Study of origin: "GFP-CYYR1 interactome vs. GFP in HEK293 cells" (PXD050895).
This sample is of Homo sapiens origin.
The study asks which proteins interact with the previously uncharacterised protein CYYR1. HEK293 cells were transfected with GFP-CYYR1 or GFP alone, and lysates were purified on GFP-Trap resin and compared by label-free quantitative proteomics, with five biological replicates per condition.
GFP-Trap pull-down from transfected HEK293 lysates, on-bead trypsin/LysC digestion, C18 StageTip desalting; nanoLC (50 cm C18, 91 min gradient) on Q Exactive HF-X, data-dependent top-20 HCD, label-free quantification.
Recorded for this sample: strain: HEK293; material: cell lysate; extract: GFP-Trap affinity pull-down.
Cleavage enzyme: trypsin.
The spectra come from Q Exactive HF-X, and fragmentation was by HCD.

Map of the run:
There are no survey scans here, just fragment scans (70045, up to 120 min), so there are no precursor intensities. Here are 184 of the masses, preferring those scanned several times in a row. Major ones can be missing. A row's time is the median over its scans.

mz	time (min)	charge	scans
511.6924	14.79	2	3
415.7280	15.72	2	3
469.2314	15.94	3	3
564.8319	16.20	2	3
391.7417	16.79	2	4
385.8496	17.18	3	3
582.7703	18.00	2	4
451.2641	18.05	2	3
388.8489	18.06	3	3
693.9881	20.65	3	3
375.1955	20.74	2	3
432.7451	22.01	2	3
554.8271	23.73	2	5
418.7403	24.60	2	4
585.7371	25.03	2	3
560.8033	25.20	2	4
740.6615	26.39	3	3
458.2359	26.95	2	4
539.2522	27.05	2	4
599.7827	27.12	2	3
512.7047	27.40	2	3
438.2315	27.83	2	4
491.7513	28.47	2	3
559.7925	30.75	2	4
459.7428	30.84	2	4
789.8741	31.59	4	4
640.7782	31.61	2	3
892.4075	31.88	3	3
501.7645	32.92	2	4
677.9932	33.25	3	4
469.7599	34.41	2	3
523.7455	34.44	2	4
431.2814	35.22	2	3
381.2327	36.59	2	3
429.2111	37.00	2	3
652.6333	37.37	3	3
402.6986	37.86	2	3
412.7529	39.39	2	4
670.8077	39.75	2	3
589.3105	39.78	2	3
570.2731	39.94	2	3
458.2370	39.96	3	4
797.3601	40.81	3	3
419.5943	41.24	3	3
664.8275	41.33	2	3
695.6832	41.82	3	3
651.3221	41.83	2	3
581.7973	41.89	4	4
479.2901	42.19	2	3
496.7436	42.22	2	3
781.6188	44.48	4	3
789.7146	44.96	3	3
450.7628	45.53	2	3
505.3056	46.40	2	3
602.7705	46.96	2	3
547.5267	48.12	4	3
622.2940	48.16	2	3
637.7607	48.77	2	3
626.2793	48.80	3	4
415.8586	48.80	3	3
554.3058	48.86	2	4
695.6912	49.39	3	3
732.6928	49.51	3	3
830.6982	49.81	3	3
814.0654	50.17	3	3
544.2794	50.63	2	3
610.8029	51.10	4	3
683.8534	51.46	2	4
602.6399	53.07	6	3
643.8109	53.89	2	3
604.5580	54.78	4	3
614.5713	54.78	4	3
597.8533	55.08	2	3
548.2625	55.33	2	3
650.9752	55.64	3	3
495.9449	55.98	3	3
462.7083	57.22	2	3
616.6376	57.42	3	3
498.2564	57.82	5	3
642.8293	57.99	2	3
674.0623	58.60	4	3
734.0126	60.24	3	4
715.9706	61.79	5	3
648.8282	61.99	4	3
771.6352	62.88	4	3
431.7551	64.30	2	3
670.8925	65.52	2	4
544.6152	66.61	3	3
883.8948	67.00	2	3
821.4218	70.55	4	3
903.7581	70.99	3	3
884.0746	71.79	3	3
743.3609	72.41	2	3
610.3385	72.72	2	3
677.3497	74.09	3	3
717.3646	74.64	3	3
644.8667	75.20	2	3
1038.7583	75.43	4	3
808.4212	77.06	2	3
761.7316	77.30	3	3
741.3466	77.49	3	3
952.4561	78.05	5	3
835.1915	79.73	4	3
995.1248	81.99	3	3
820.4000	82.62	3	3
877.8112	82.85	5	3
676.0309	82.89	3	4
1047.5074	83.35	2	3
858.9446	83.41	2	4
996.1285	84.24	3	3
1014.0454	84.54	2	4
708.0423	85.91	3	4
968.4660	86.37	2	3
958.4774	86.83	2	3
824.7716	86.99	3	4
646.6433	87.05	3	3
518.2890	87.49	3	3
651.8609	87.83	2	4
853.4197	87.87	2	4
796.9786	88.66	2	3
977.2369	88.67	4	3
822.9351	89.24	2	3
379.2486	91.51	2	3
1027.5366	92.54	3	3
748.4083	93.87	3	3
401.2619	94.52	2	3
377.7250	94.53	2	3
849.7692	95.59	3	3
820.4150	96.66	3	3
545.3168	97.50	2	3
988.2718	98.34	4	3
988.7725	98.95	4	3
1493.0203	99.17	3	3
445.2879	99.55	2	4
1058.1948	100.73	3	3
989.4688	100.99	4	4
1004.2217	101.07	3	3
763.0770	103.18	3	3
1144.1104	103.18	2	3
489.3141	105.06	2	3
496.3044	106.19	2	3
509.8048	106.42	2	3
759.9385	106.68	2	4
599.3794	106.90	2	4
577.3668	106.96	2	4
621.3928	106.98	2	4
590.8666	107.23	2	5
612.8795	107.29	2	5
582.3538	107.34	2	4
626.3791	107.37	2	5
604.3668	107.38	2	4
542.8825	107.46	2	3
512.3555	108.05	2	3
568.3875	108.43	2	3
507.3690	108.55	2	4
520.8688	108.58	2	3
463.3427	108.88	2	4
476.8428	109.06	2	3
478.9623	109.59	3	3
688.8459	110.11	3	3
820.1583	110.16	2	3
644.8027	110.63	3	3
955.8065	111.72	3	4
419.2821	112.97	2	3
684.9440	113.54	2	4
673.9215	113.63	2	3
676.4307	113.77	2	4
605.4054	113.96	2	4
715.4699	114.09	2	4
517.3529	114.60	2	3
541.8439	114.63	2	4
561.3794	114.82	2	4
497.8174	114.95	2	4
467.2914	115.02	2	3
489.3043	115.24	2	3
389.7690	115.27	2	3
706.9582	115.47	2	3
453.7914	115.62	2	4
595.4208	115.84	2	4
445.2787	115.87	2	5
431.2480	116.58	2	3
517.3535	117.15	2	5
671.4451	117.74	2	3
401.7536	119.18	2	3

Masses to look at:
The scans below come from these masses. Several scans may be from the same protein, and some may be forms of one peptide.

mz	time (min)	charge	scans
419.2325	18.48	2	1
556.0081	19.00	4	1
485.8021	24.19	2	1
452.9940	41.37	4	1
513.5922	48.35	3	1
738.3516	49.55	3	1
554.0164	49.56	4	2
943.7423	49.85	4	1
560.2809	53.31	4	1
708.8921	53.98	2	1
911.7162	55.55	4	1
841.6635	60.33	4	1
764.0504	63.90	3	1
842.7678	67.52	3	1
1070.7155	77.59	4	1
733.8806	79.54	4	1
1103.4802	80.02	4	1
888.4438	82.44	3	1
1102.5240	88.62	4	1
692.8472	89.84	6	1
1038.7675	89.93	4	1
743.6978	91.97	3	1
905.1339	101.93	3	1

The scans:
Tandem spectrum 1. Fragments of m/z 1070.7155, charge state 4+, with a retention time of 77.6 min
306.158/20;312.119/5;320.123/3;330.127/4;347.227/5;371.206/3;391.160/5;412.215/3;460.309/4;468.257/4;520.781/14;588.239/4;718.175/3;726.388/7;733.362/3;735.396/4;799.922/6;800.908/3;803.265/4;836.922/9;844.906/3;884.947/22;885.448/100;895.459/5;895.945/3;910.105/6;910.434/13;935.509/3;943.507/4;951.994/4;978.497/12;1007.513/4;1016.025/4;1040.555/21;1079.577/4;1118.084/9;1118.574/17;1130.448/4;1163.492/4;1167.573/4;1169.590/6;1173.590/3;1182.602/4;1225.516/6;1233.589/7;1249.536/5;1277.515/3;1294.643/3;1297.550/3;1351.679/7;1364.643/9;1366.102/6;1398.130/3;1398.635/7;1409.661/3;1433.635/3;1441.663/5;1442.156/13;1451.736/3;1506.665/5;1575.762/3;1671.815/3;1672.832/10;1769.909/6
Peak annotations:
- 306.16: y2
- 320.12: GFD internal
- 391.16: b4
- 412.22: PGKE internal
- 520.78: y10++
- 588.24: b7-H2O
- 726.39: y14++
- 733.36: y7
- 799.92: y15++
- 910.11: y24+++
- 910.43: y24+++ M+1
- 943.51: y9
- 1040.56: y10
- 1169.59: y11
- 1364.64: y24++
Hits:
  AGFDGSAWDEEEEEPPDHQYYNDFPGKEPPLGGVVDMR (prob. 90%)
From: SHC-transforming protein 1 (SHC1, P29353)

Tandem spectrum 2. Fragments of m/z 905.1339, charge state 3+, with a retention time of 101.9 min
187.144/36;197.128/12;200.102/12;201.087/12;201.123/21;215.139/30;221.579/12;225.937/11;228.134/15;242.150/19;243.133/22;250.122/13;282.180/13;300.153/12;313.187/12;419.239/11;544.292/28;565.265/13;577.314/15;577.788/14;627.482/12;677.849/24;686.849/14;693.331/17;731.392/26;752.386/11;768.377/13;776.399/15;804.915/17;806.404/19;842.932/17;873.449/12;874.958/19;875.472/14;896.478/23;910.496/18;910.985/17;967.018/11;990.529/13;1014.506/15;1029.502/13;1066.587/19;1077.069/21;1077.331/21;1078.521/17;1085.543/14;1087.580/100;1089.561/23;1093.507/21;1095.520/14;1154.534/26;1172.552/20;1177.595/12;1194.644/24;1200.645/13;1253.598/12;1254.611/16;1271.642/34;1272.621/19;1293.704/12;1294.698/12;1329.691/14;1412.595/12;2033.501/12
Peak annotations:
- 250.12: y2
- 282.18: LPA internal
- 544.29: y10++
- 565.27: y5
- 693.33: y6
- 768.38: b7
- 804.92: b15-H2O++
- 806.40: y7
- 990.53: y9
- 1087.58: y10
- 1154.53: b11-H2O
- 1172.55: b11
- 1200.65: y11
- 1253.60: b12-H2O
- 1254.61: b12-H2O M+1
- 1329.69: y12
Hits:
  SSPVPHYMVSSVLELPALLQSIDCK (prob. 90%)
From: N-acylneuraminate-9-phosphatase (NANP, Q8TBE9)

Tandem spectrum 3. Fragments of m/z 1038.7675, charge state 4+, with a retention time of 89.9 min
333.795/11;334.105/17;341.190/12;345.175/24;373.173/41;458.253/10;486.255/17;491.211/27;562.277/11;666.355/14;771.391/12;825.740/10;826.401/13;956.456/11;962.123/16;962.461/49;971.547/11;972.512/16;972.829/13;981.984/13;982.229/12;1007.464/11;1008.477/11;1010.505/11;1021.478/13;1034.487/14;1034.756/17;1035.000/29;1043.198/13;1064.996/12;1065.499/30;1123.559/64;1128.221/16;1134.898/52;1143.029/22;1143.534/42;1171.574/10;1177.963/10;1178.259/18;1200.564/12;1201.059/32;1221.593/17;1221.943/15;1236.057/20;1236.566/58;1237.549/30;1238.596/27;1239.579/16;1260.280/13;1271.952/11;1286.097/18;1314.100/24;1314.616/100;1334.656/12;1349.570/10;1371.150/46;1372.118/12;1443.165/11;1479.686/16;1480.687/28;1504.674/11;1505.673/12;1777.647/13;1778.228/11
Peak annotations:
- 341.19: y3
- 491.21: b4
- 771.39: y6
- 825.74: y22+++
- 1010.51: y27+++
- 1034.49: prec-NH3++++
- 1035.00: y18-H2O++
- 1134.90: y30+++
Hits:
  DLFDMKPFEDALRVPPPPQSVSMAEQLRGEPWFHGK (prob. 60%)
From: SHC-transforming protein 1 (SHC1, P29353), if the peptide is right

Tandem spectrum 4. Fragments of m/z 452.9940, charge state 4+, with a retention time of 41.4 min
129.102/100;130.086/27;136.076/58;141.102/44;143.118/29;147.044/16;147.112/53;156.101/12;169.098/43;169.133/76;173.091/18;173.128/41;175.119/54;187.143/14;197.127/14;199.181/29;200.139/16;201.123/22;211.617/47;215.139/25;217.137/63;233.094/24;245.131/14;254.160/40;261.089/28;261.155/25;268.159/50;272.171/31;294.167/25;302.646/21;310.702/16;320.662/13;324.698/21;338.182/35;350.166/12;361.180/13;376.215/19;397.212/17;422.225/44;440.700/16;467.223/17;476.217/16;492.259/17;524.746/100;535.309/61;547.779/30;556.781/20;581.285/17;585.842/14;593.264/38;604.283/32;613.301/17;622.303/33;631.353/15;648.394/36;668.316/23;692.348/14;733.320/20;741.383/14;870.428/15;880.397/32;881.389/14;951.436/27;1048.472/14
Peak annotations:
- 136.08: imm Y
- 175.12: y1
- 211.62: b3++
- 268.16: b4++
- 294.17: b2
- 302.65: y4++
- 324.70: b5++
- 338.18: y2
- 350.17: y8+++
- 422.23: b3
- 440.70: y6++
- 467.22: y3
- 476.22: y7++
- 524.75: y8++
- 535.31: b4
- 581.29: y9++
- 604.28: y4
- 648.39: b5
- 733.32: y5
- 880.40: y6
- 951.44: y7
Hits:
  RHQLILPAFEHEYR (prob. 99%)
From: mRNA (2'-O-methyladenosine-N(6)-)-methyltransferase (PCIF1, Q9H4Z3)

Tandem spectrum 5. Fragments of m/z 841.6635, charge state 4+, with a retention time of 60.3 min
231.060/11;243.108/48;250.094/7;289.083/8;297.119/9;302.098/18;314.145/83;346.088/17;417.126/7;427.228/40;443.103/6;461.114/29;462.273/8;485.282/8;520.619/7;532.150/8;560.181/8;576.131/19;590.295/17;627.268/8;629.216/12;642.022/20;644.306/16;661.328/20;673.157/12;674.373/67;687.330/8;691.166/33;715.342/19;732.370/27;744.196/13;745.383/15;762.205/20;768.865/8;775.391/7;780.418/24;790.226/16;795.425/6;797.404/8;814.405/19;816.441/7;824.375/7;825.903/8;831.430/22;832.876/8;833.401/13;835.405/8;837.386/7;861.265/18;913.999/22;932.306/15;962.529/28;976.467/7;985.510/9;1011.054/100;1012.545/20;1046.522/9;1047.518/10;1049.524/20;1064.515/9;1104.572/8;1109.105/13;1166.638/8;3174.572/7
Peak annotations:
- 243.11: QGG internal
- 289.08: b2
- 302.10: DGE internal
- 462.27: PPPVA internal
- 520.62: y17+++
- 629.22: b6-H2O
- 642.02: y21+++
- 674.37: y22+++
- 780.42: y17++
- 914.00: y20++
- 962.53: y21++
- 1011.05: y22++
- 1109.11: y24++
Hits:
  (+42.01)-MDGETAEEQGGPVPPPVAPGGPGLGGAPGGRREPK (prob. 60%)
From: MAP kinase-activated protein kinase 3 (MAPKAPK3, Q16644), if the peptide is right

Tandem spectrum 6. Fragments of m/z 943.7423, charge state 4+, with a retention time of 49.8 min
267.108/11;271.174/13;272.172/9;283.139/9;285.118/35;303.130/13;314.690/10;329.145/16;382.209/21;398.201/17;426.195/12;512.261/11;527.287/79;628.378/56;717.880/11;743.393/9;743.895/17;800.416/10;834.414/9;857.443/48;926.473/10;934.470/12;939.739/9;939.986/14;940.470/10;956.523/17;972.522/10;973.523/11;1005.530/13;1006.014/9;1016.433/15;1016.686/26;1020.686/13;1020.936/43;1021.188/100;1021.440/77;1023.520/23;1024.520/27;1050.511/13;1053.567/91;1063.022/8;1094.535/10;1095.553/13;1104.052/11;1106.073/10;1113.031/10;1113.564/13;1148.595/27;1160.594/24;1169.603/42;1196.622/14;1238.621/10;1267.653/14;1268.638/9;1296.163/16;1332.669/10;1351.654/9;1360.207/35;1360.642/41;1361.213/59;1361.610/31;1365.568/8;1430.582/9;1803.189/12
Peak annotations:
- 283.14: APN internal
- 314.69: y5++
- 329.15: b4
- 382.21: PVGQ internal
- 398.20: a5
- 426.20: b5
- 527.29: y10++
- 628.38: y5
- 717.88: y14++
- 743.39: y6
- 800.42: y7
- 857.44: y8
- 956.52: y9
- 972.52: b31+++
- 1005.53: y20-NH3++
- 1053.57: y10
- 1104.05: b24-H2O++
- 1148.60: y35+++
- 1160.59: b25-H2O++
- 1169.60: b25++
- 1267.65: b27++
- 1296.16: b28++
- 1332.67: b15
- 1360.21: b29++
Hits:
  EGAAPGAARPTAPNAQTPSHLGATLPVGQPVGGDPEVRK (prob. 90%)
From: SHC-transforming protein 1 (SHC1, P29353)

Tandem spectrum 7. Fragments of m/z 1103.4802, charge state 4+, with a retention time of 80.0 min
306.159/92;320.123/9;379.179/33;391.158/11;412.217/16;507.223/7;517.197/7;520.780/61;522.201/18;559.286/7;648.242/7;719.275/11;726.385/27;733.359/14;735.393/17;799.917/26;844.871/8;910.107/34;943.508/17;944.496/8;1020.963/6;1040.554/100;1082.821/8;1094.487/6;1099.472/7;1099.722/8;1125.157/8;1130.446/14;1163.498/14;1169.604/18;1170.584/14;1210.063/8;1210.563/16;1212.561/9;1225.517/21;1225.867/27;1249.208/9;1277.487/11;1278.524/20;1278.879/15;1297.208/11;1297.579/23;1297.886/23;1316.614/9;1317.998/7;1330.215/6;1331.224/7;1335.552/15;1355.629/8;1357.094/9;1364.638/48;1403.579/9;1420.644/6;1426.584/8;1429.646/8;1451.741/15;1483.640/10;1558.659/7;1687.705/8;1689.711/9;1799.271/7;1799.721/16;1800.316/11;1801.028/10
Against scan 1, the neutral mass is about 131.06 Da heavier. The peaks in common include scan 1's y9, y10, y10++, y11, y14++, y15++, y24++ and y24+++.
Peak annotations:
- 306.16: y2
- 320.12: GFD internal
- 391.16: AGFD internal
- 412.22: PGKE internal
- 520.78: y10++
- 522.20: b5
- 648.24: b7-H2O
- 719.28: b8-H2O
- 726.39: y14++
- 733.36: y7
- 799.92: y15++
- 910.11: y24+++
- 943.51: y9
- 1040.55: y10
- 1125.16: y29+++
- 1163.50: y30+++
- 1169.60: y11
- 1210.06: y21++
- 1210.56: y21++ M+1
- 1225.52: y31+++
- 1249.21: y32+++
- 1297.89: b35+++
- 1335.55: y35+++
- 1355.63: y24-H2O++
- 1364.64: y24++
- 1420.64: y25-NH3++
- 1451.74: y14
Hits:
  MAGFDGSAWDEEEEEPPDHQYYNDFPGKEPPLGGVVDMR (prob. 90%)
From: SHC-transforming protein 1 (SHC1, P29353)

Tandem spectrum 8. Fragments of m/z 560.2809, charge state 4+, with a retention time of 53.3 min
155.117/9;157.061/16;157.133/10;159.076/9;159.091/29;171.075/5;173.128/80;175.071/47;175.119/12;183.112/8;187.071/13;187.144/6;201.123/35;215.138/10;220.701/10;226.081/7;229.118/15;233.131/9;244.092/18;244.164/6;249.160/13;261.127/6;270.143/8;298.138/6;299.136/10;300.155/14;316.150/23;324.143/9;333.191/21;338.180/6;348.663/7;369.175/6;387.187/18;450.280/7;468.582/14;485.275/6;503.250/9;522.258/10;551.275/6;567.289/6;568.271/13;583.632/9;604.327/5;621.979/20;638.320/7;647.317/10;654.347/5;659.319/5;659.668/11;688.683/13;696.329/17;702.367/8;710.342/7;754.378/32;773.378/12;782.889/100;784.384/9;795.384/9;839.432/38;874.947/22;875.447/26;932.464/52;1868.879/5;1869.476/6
Peak annotations:
- 157.06: b2-H2O
- 159.08: AS internal
- 159.09: imm W
- 173.13: SL-CO internal
- 175.07: b2
- 183.11: SL-H2O internal
- 187.07: DA internal
- 201.12: SL internal
- 229.12: LD internal
- 244.09: b3-H2O
- 298.14: SLD-H2O internal
- 300.16: LDA internal
- 316.15: SLD internal
- 333.19: y2
- 369.18: KEE-H2O internal
- 387.19: KEE internal
- 503.25: y12+++
- 522.26: y13+++
- 567.29: y4
- 568.27: y9-H2O++
- 583.63: y15+++
- 621.98: y16+++
- 638.32: y5
- 659.67: y17+++
- 688.68: y18+++
- 754.38: y12++
- 782.89: y13++
- 839.43: y14++
- 874.95: y15++
- 875.45: y15++ M+1
- 932.46: y16++
Hits:
  SSSLDALGPTRKEEEASFWK (prob. 99%)
From: Uncharacterized protein C1orf198 (C1orf198, Q9H425)

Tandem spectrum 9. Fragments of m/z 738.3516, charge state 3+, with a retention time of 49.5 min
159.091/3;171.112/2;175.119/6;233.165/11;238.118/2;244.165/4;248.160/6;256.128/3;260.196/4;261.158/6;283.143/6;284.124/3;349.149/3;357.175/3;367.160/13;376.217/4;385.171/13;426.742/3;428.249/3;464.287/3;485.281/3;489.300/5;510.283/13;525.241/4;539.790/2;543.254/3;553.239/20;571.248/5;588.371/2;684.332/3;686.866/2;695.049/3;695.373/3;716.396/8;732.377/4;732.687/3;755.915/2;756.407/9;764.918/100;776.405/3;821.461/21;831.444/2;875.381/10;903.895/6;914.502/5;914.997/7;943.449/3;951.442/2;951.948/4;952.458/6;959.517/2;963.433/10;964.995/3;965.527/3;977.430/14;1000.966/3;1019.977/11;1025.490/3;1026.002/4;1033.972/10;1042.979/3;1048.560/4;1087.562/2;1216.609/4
Peak annotations:
- 260.20: y2
- 283.14: a2
- 464.29: y4
- 875.38: b13++
- 903.90: b14++
- 943.45: y15-NH3++
- 951.95: y15++
- 977.43: b15++
- 1025.49: y16++
- 1033.97: b16++
Hits:
  YFNNERYEAQRYDGFLK (prob. 90%)
From: Iron-sulfur clusters transporter ABCB7, mitochondrial (ABCB7, O75027)

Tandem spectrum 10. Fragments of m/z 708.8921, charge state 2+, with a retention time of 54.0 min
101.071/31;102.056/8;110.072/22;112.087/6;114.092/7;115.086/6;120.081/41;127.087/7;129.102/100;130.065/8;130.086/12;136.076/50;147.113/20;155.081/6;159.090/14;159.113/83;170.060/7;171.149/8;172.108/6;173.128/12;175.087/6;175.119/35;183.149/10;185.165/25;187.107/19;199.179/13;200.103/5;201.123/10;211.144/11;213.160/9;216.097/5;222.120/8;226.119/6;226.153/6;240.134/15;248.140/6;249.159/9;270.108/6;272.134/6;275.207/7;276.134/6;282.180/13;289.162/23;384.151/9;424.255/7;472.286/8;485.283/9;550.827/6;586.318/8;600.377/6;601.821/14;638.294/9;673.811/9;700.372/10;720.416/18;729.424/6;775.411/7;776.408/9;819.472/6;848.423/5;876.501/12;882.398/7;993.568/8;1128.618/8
Peak annotations:
- 101.07: imm Q
- 102.06: imm E
- 112.09: imm R-NH3
- 120.08: imm F
- 175.12: y1
- 199.18: a2
- 272.13: y2-NH3
- 289.16: y2
- 700.37: prec-NH3++
- 775.41: y6
- 1128.62: b9
Hits:
  LIQMRPFLENR (prob. 90%)
From: DNA polymerase delta subunit 2 (POLD2, P49005)

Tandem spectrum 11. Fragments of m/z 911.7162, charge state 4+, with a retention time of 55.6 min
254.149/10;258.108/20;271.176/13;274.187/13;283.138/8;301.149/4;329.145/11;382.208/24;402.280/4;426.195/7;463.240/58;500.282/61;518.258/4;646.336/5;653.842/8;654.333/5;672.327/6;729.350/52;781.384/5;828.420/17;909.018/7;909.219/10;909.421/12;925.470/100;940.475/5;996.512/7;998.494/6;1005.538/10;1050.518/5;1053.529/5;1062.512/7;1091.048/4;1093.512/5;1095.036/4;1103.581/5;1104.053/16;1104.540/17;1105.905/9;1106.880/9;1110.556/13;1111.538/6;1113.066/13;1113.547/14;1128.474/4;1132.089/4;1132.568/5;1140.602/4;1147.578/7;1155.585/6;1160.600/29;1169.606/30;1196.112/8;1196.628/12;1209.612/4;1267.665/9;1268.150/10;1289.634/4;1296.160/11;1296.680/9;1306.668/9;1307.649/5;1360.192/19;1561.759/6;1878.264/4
Relative to scan 6, the neutral mass is about 128.10 Da lighter. The peaks in common include that scan's b4, b5, b25++, b27++, b28++ and b29++. Shifted by that mass: scan 6's y5 to 500.28 (y4 here), y7 to 672.33 (y6 here), y8 to 729.35 (y7 here), y9 to 828.42 (y8 here), y10 to 925.47 (y9 here).
Peak annotations:
- 254.15: PVG internal
- 258.11: b3
- 274.19: y2
- 283.14: APN internal
- 301.15: a4
- 329.15: b4
- 382.21: PVGQ internal
- 426.20: b5
- 463.24: y9++
- 500.28: y4
- 518.26: y10-H2O++
- 653.84: y13++
- 672.33: y6
- 729.35: y7
- 781.38: b9
- 828.42: y8
- 925.47: y9
- 998.49: b21++
- 1050.52: b12
- 1053.53: y10
- 1062.51: b23++
- 1093.51: y11-NH3
- 1104.05: b24-H2O++
- 1104.54: b24-NH3++
- 1105.91: y34+++
- 1110.56: y11
- 1113.07: b24++
- 1147.58: b13
- 1160.60: b25-H2O++
- 1169.61: b25++
- 1209.61: y12
- 1267.67: b27++
- 1289.63: y13-NH3
- 1296.16: b28++
- 1306.67: y13
- 1360.19: b29++
- 1561.76: b17
Hits:
  EGAAPGAARPTAPNAQTPSHLGATLPVGQPVGGDPEVR (prob. 99%)
From: SHC-transforming protein 1 (SHC1, P29353)

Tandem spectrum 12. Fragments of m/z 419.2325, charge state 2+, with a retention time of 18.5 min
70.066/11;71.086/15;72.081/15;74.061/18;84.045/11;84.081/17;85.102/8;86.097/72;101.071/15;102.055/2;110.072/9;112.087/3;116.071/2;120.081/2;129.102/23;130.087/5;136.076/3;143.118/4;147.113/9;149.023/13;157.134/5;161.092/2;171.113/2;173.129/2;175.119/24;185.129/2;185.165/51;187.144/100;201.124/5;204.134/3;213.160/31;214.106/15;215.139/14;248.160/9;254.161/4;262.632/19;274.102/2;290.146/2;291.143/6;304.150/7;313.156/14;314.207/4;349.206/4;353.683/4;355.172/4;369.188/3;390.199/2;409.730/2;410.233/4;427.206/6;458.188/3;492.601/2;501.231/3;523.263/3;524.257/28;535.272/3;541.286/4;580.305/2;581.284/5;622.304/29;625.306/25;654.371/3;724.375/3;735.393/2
Peak annotations:
- 70.07: imm P
- 72.08: imm V
- 74.06: imm T
- 86.10: imm L/I
- 110.07: imm H
- 112.09: imm R-NH3
- 173.13: VT-CO internal
- 175.12: y1
- 185.17: a2
- 201.12: VT internal
- 213.16: b2
- 262.63: y4++
- 290.15: y2
- 304.15: y5-H2O++
- 313.16: y5++
- 314.21: b3
- 353.68: y6-H2O++
- 427.21: y3
- 524.26: y4
- 625.31: y5
- 724.38: y6
Hits:
  LVTPHDR (prob. 99%)
From: SHC-transforming protein 1 (SHC1, P29353)
Probably co-isolated: TLSDATTK, 2+, precursor 418.72. Ions: y1 147.11, b2 215.14, y2 248.16, y3 349.21, y5 535.27, y6 622.30, y7 735.39

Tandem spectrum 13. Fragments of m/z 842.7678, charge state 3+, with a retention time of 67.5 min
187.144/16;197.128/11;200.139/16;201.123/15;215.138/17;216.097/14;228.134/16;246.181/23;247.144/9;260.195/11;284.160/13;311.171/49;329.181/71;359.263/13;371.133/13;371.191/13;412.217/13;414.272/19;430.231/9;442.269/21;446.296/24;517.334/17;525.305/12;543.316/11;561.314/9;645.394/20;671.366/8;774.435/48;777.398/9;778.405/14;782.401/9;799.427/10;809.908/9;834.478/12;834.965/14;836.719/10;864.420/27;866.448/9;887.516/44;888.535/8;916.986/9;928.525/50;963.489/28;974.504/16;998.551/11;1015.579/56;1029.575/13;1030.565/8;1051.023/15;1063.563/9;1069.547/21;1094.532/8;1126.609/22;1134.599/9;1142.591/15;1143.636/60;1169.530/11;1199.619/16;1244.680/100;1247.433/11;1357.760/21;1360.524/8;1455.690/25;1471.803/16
Peak annotations:
- 201.12: b2
- 284.16: b3-H2O
- 371.19: b4-H2O
- 561.31: y5
- 782.40: b15++
- 864.42: y8
- 866.45: b17-H2O++
- 963.49: y9
- 1069.55: y20++
- 1455.69: y13
Hits:
  ISTSPSVALSKPYMTVSSEFPAAR (prob. 90%)
From: BCL-6 corepressor (BCOR, Q6W2J9)
Probably co-isolated: ITNLTQQLEQASIVK, 2+, precursor 843.47. Ions: b2 215.14, y2 246.18, b3 329.18, y3 359.26, y4 446.30, y5 517.33, b5 543.32, y6 645.39, y7 774.44, b7 799.43, y8 887.52, y9 1015.58, y10 1143.64, y11 1244.68, y12 1357.76, y13 1471.80

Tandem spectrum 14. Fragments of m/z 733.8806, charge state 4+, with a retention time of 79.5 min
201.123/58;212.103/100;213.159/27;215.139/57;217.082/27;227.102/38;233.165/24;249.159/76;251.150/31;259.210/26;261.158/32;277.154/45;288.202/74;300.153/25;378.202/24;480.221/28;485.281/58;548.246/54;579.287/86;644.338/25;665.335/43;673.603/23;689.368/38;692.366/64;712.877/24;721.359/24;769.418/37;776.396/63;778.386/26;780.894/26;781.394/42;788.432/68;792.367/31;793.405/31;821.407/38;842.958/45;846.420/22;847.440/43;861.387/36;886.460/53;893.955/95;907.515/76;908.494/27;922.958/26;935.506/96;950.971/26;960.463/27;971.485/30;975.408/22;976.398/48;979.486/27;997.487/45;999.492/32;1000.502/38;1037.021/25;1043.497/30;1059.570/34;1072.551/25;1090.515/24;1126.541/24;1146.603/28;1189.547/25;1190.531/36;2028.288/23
Peak annotations:
- 288.20: y2
- 644.34: y11++
- 780.89: y13++
- 781.39: y13++ M+1
- 788.43: b7
- 893.96: y15++
- 907.52: a8
- 935.51: b8
- 950.97: y16++
- 999.49: y17++
- 1059.57: y9
- 1146.60: b10
Hits:
  IRLGQYGFPNPEWSEVSEDAKQLIR (prob. 90%)
From: MAP kinase-activated protein kinase 3 (MAPKAPK3, Q16644)

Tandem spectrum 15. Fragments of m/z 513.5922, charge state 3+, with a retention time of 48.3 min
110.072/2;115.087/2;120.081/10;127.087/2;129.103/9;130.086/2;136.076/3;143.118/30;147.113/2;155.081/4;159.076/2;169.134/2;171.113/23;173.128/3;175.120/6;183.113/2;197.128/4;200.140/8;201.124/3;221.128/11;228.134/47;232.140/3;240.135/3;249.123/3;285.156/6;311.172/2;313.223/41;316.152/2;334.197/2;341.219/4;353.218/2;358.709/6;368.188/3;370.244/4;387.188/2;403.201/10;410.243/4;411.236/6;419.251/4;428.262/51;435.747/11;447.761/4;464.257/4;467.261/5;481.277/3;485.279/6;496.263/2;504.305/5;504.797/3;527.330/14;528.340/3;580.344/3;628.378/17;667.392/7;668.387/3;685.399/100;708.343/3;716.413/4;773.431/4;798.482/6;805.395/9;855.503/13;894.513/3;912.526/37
Peak annotations:
- 110.07: imm H
- 120.08: imm F
- 175.12: y1
- 221.13: a2
- 249.12: b2
- 403.20: y7++
- 496.26: y4
- 708.34: y6
- 805.40: y7
Hits:
  TFSLDAVPPDHSPR (prob. 90%)
From: Rhotekin (RTKN, Q9BST9)

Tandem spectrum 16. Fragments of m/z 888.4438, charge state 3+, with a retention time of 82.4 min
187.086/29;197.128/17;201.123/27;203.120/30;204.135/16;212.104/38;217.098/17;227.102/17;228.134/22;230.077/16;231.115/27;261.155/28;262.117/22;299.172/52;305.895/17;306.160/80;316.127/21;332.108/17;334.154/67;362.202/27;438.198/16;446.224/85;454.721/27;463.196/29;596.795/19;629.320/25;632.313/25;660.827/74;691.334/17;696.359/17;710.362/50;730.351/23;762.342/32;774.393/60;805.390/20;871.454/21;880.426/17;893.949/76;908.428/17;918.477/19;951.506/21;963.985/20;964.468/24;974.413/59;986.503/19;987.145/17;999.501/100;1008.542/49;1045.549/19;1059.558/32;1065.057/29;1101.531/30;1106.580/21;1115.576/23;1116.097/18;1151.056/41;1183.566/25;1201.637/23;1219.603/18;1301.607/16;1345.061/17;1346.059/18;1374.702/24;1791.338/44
Peak annotations:
- 299.17: b3
- 893.95: y15++
- 999.50: y17++
- 1101.53: y19++
- 1374.70: y12
Hits:
  LGQYGFPNPEWSEVSEDAKQLIR (prob. 60%)
From: MAP kinase-activated protein kinase 3 (MAPKAPK3, Q16644), if the peptide is right

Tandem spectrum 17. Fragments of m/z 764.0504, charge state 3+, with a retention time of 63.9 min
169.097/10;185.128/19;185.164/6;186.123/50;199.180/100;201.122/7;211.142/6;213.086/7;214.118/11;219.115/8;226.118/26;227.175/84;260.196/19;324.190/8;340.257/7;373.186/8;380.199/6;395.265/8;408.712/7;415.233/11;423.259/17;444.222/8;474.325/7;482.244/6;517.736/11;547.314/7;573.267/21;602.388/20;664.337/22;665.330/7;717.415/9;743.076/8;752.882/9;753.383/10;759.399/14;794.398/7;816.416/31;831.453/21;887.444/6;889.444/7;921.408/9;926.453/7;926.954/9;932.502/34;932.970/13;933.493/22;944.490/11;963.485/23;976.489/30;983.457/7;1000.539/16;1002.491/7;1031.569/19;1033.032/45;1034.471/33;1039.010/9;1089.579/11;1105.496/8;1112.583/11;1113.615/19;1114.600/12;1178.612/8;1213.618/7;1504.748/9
Peak annotations:
- 186.12: a2
- 201.12: y2-NH3
- 214.12: b2
- 380.20: y8++
- 408.71: y9++
- 482.24: y10++
- 547.31: y6
- 752.88: y15++
- 753.38: y15++ M+1
- 759.40: y8
- 816.42: y9
- 926.45: y18++
- 926.95: y18++ M+1
- 963.49: y10
- 1039.01: y20++
- 1504.75: y15
Hits:
  NVPQFAEPTETLFGPDSGKGAK (prob. 90%)
From: Gametogenetin-binding protein 2 (GGNBP2, Q9H3C7)
Probably co-isolated: ILLSSGRDASLM(+15.99)VTNDGATILK, 3+, precursor 764.42. Ions: b2 227.18, y2 260.20, b3 340.26, y4 474.33, y6 602.39, y7 717.42, y8 831.45, y9 932.50, b10 1000.54, y10 1031.57, b11 1113.62

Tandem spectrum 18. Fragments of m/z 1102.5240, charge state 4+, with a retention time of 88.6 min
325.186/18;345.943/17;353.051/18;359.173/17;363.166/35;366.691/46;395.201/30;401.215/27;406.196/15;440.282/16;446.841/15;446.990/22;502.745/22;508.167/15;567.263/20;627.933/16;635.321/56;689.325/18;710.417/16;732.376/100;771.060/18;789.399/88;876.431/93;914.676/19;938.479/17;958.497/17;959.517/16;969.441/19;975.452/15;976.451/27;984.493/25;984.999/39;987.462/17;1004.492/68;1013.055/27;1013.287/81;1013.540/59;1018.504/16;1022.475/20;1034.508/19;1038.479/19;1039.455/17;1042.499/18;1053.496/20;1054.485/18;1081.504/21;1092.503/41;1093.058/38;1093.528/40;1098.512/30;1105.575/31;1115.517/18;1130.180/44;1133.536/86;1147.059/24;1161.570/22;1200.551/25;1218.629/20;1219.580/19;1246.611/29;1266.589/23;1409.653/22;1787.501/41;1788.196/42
Peak annotations: none made
Hits: no confident match

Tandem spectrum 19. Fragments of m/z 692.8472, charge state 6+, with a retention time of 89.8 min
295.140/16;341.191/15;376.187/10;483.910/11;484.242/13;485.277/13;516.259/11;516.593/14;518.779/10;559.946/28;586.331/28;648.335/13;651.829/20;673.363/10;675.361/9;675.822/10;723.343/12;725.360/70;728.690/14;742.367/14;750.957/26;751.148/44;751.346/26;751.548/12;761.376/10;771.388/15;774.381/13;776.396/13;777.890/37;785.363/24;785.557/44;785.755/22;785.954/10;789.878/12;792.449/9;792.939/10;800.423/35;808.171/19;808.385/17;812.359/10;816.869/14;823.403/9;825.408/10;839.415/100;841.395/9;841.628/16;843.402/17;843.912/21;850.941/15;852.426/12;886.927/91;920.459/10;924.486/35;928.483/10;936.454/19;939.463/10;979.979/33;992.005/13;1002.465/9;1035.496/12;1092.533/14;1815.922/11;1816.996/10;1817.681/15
Peak annotations:
- 341.19: y3
- 376.19: b3
- 559.95: b14+++
- 728.69: y19+++
- 742.37: y12++
- 771.39: y6
- 777.89: y13++
- 789.88: b13++
- 839.42: b14++
- 843.40: y14++
- 886.93: y15++
- 936.45: b16++
- 979.98: y17++
- 1035.50: y18-NH3++
- 1092.53: y19++
Hits:
  DLFDMKPFEDALRVPPPPQSVSMAEQLRGEPWFHGK (prob. 90%)
From: SHC-transforming protein 1 (SHC1, P29353)

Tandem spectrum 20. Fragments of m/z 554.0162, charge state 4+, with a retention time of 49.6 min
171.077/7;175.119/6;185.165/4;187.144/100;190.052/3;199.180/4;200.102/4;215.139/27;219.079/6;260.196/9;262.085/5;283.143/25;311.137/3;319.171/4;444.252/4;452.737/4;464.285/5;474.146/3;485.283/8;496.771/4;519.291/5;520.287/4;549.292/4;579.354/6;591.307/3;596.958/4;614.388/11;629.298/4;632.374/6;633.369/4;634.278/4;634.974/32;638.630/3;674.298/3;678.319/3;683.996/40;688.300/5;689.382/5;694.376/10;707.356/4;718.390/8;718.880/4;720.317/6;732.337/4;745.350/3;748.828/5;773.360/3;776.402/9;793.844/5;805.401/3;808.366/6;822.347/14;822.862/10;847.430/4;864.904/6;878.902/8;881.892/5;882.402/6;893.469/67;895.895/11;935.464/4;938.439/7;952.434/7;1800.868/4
Peak annotations:
- 260.20: y2
- 283.14: a2
- 311.14: b2
- 464.29: y4
- 549.29: y9++
- 596.96: y14+++
- 634.97: y15+++
- 684.00: y16+++
Hits:
  YFNNERYEAQRYDGFLK (prob. 90%)
From: Iron-sulfur clusters transporter ABCB7, mitochondrial (ABCB7, O75027)

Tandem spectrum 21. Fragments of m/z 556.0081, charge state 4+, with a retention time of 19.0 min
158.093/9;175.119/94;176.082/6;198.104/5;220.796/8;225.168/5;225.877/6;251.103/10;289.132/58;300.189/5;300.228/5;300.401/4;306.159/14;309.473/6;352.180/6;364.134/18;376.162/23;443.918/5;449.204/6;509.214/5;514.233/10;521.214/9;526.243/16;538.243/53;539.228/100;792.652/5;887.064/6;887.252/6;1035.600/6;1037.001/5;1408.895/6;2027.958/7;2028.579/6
Peak annotations: none made
Hits: unidentified

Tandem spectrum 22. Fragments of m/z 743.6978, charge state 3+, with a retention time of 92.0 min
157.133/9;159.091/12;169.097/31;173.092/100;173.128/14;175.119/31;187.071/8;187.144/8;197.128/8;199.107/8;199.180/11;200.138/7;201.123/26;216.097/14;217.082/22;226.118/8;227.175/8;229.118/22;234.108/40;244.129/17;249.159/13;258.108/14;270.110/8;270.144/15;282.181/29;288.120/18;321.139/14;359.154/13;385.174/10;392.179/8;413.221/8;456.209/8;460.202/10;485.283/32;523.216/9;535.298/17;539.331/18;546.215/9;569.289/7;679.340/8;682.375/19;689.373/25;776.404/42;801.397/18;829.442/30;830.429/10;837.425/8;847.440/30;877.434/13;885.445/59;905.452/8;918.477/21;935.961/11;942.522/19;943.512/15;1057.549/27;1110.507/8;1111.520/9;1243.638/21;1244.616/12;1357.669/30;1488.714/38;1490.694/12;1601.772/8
Peak annotations:
- 159.09: imm W
- 169.10: PA internal
- 173.09: b2
- 175.12: y1
- 187.07: AD internal
- 199.11: TP internal
- 201.12: DL-CO internal
- 217.08: DT internal
- 226.12: b3-H2O
- 229.12: DL internal
- 244.13: b3
- 258.11: AAD internal
- 270.11: ADT-H2O internal
- 270.14: TPA internal
- 282.18: PAI internal
- 288.12: ADT internal
- 359.15: b4
- 385.17: ADTP internal
- 413.22: PAIM internal
- 460.20: b5
- 535.30: y4
- 679.34: y10++
- 682.38: y5
- 801.40: y12++
- 829.44: y6
- 885.45: y14++
- 935.96: y15++
- 942.52: y7
- 1057.55: y8
- 1243.64: y9
- 1357.67: y10
- 1488.71: y11
- 1601.77: y12
Hits:
  TAADTPAIMNWDLFFTMKR (prob. 99%)
From: Prolyl endopeptidase-like (PREPL, Q4J6C6)

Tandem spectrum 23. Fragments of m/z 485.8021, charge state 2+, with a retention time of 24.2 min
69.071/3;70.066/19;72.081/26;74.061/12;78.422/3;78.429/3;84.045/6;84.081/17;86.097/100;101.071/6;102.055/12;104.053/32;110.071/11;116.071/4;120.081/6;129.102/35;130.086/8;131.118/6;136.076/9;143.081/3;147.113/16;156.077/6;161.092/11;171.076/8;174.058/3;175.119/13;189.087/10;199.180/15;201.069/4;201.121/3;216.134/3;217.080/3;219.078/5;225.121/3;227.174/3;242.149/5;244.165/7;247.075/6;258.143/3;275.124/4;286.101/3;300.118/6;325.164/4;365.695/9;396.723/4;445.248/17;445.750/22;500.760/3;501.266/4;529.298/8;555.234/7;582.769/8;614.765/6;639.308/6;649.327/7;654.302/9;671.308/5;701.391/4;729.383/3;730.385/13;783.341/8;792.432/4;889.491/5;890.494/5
Peak annotations:
- 70.07: imm P
- 74.06: imm T
- 84.08: imm K-NH3
- 86.10: imm L/I
- 129.10: y1-H2O
- 130.09: y1-NH3
- 147.11: y1
- 201.12: b2
- 244.17: y2
- 529.30: y5
Hits:
  LSKIPSTPK (prob. 85%)
From: Echinoderm microtubule-associated protein-like 4 (EML4, Q9HC35)

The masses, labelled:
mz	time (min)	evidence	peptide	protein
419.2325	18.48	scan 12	LVTPHDR	SHC1
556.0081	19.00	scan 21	not assigned	-
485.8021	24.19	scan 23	LSKIPSTPK	EML4
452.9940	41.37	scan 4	RHQLILPAFEHEYR	PCIF1
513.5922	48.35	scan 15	TFSLDAVPPDHSPR	RTKN
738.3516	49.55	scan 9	YFNNERYEAQRYDGFLK	ABCB7
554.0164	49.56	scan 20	YFNNERYEAQRYDGFLK	ABCB7
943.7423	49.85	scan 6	EGAAPGAARPTAPNAQTPSHLGATLPVGQPVGGDPEVRK	SHC1
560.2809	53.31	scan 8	SSSLDALGPTRKEEEASFWK	C1orf198
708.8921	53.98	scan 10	LIQMRPFLENR	POLD2
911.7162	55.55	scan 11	EGAAPGAARPTAPNAQTPSHLGATLPVGQPVGGDPEVR	SHC1
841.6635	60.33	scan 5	(+42.01)-MDGETAEEQGGPVPPPVAPGGPGLGGAPGGRREPK (uncertain)	MAPKAPK3, if the peptide is right
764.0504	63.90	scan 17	NVPQFAEPTETLFGPDSGKGAK	GGNBP2
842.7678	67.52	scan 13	ISTSPSVALSKPYMTVSSEFPAAR	BCOR
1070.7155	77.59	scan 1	AGFDGSAWDEEEEEPPDHQYYNDFPGKEPPLGGVVDMR	SHC1
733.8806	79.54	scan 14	IRLGQYGFPNPEWSEVSEDAKQLIR	MAPKAPK3
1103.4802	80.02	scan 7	MAGFDGSAWDEEEEEPPDHQYYNDFPGKEPPLGGVVDMR	SHC1
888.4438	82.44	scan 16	LGQYGFPNPEWSEVSEDAKQLIR (uncertain)	MAPKAPK3, if the peptide is right
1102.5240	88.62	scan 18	not assigned	-
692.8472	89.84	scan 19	DLFDMKPFEDALRVPPPPQSVSMAEQLRGEPWFHGK	SHC1
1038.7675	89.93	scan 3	DLFDMKPFEDALRVPPPPQSVSMAEQLRGEPWFHGK (uncertain)	SHC1, if the peptide is right
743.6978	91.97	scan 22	TAADTPAIMNWDLFFTMKR	PREPL
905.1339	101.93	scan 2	SSPVPHYMVSSVLELPALLQSIDCK	NANP

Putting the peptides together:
- Scans 1, 6, 7, 11, 12 and 19: 6 peptides of SHC-transforming protein 1 (SHC1, P29353). These scans cover residues 322-367, 370-408 and 457-492 of its 583 residues. Scan 3 may belong here too.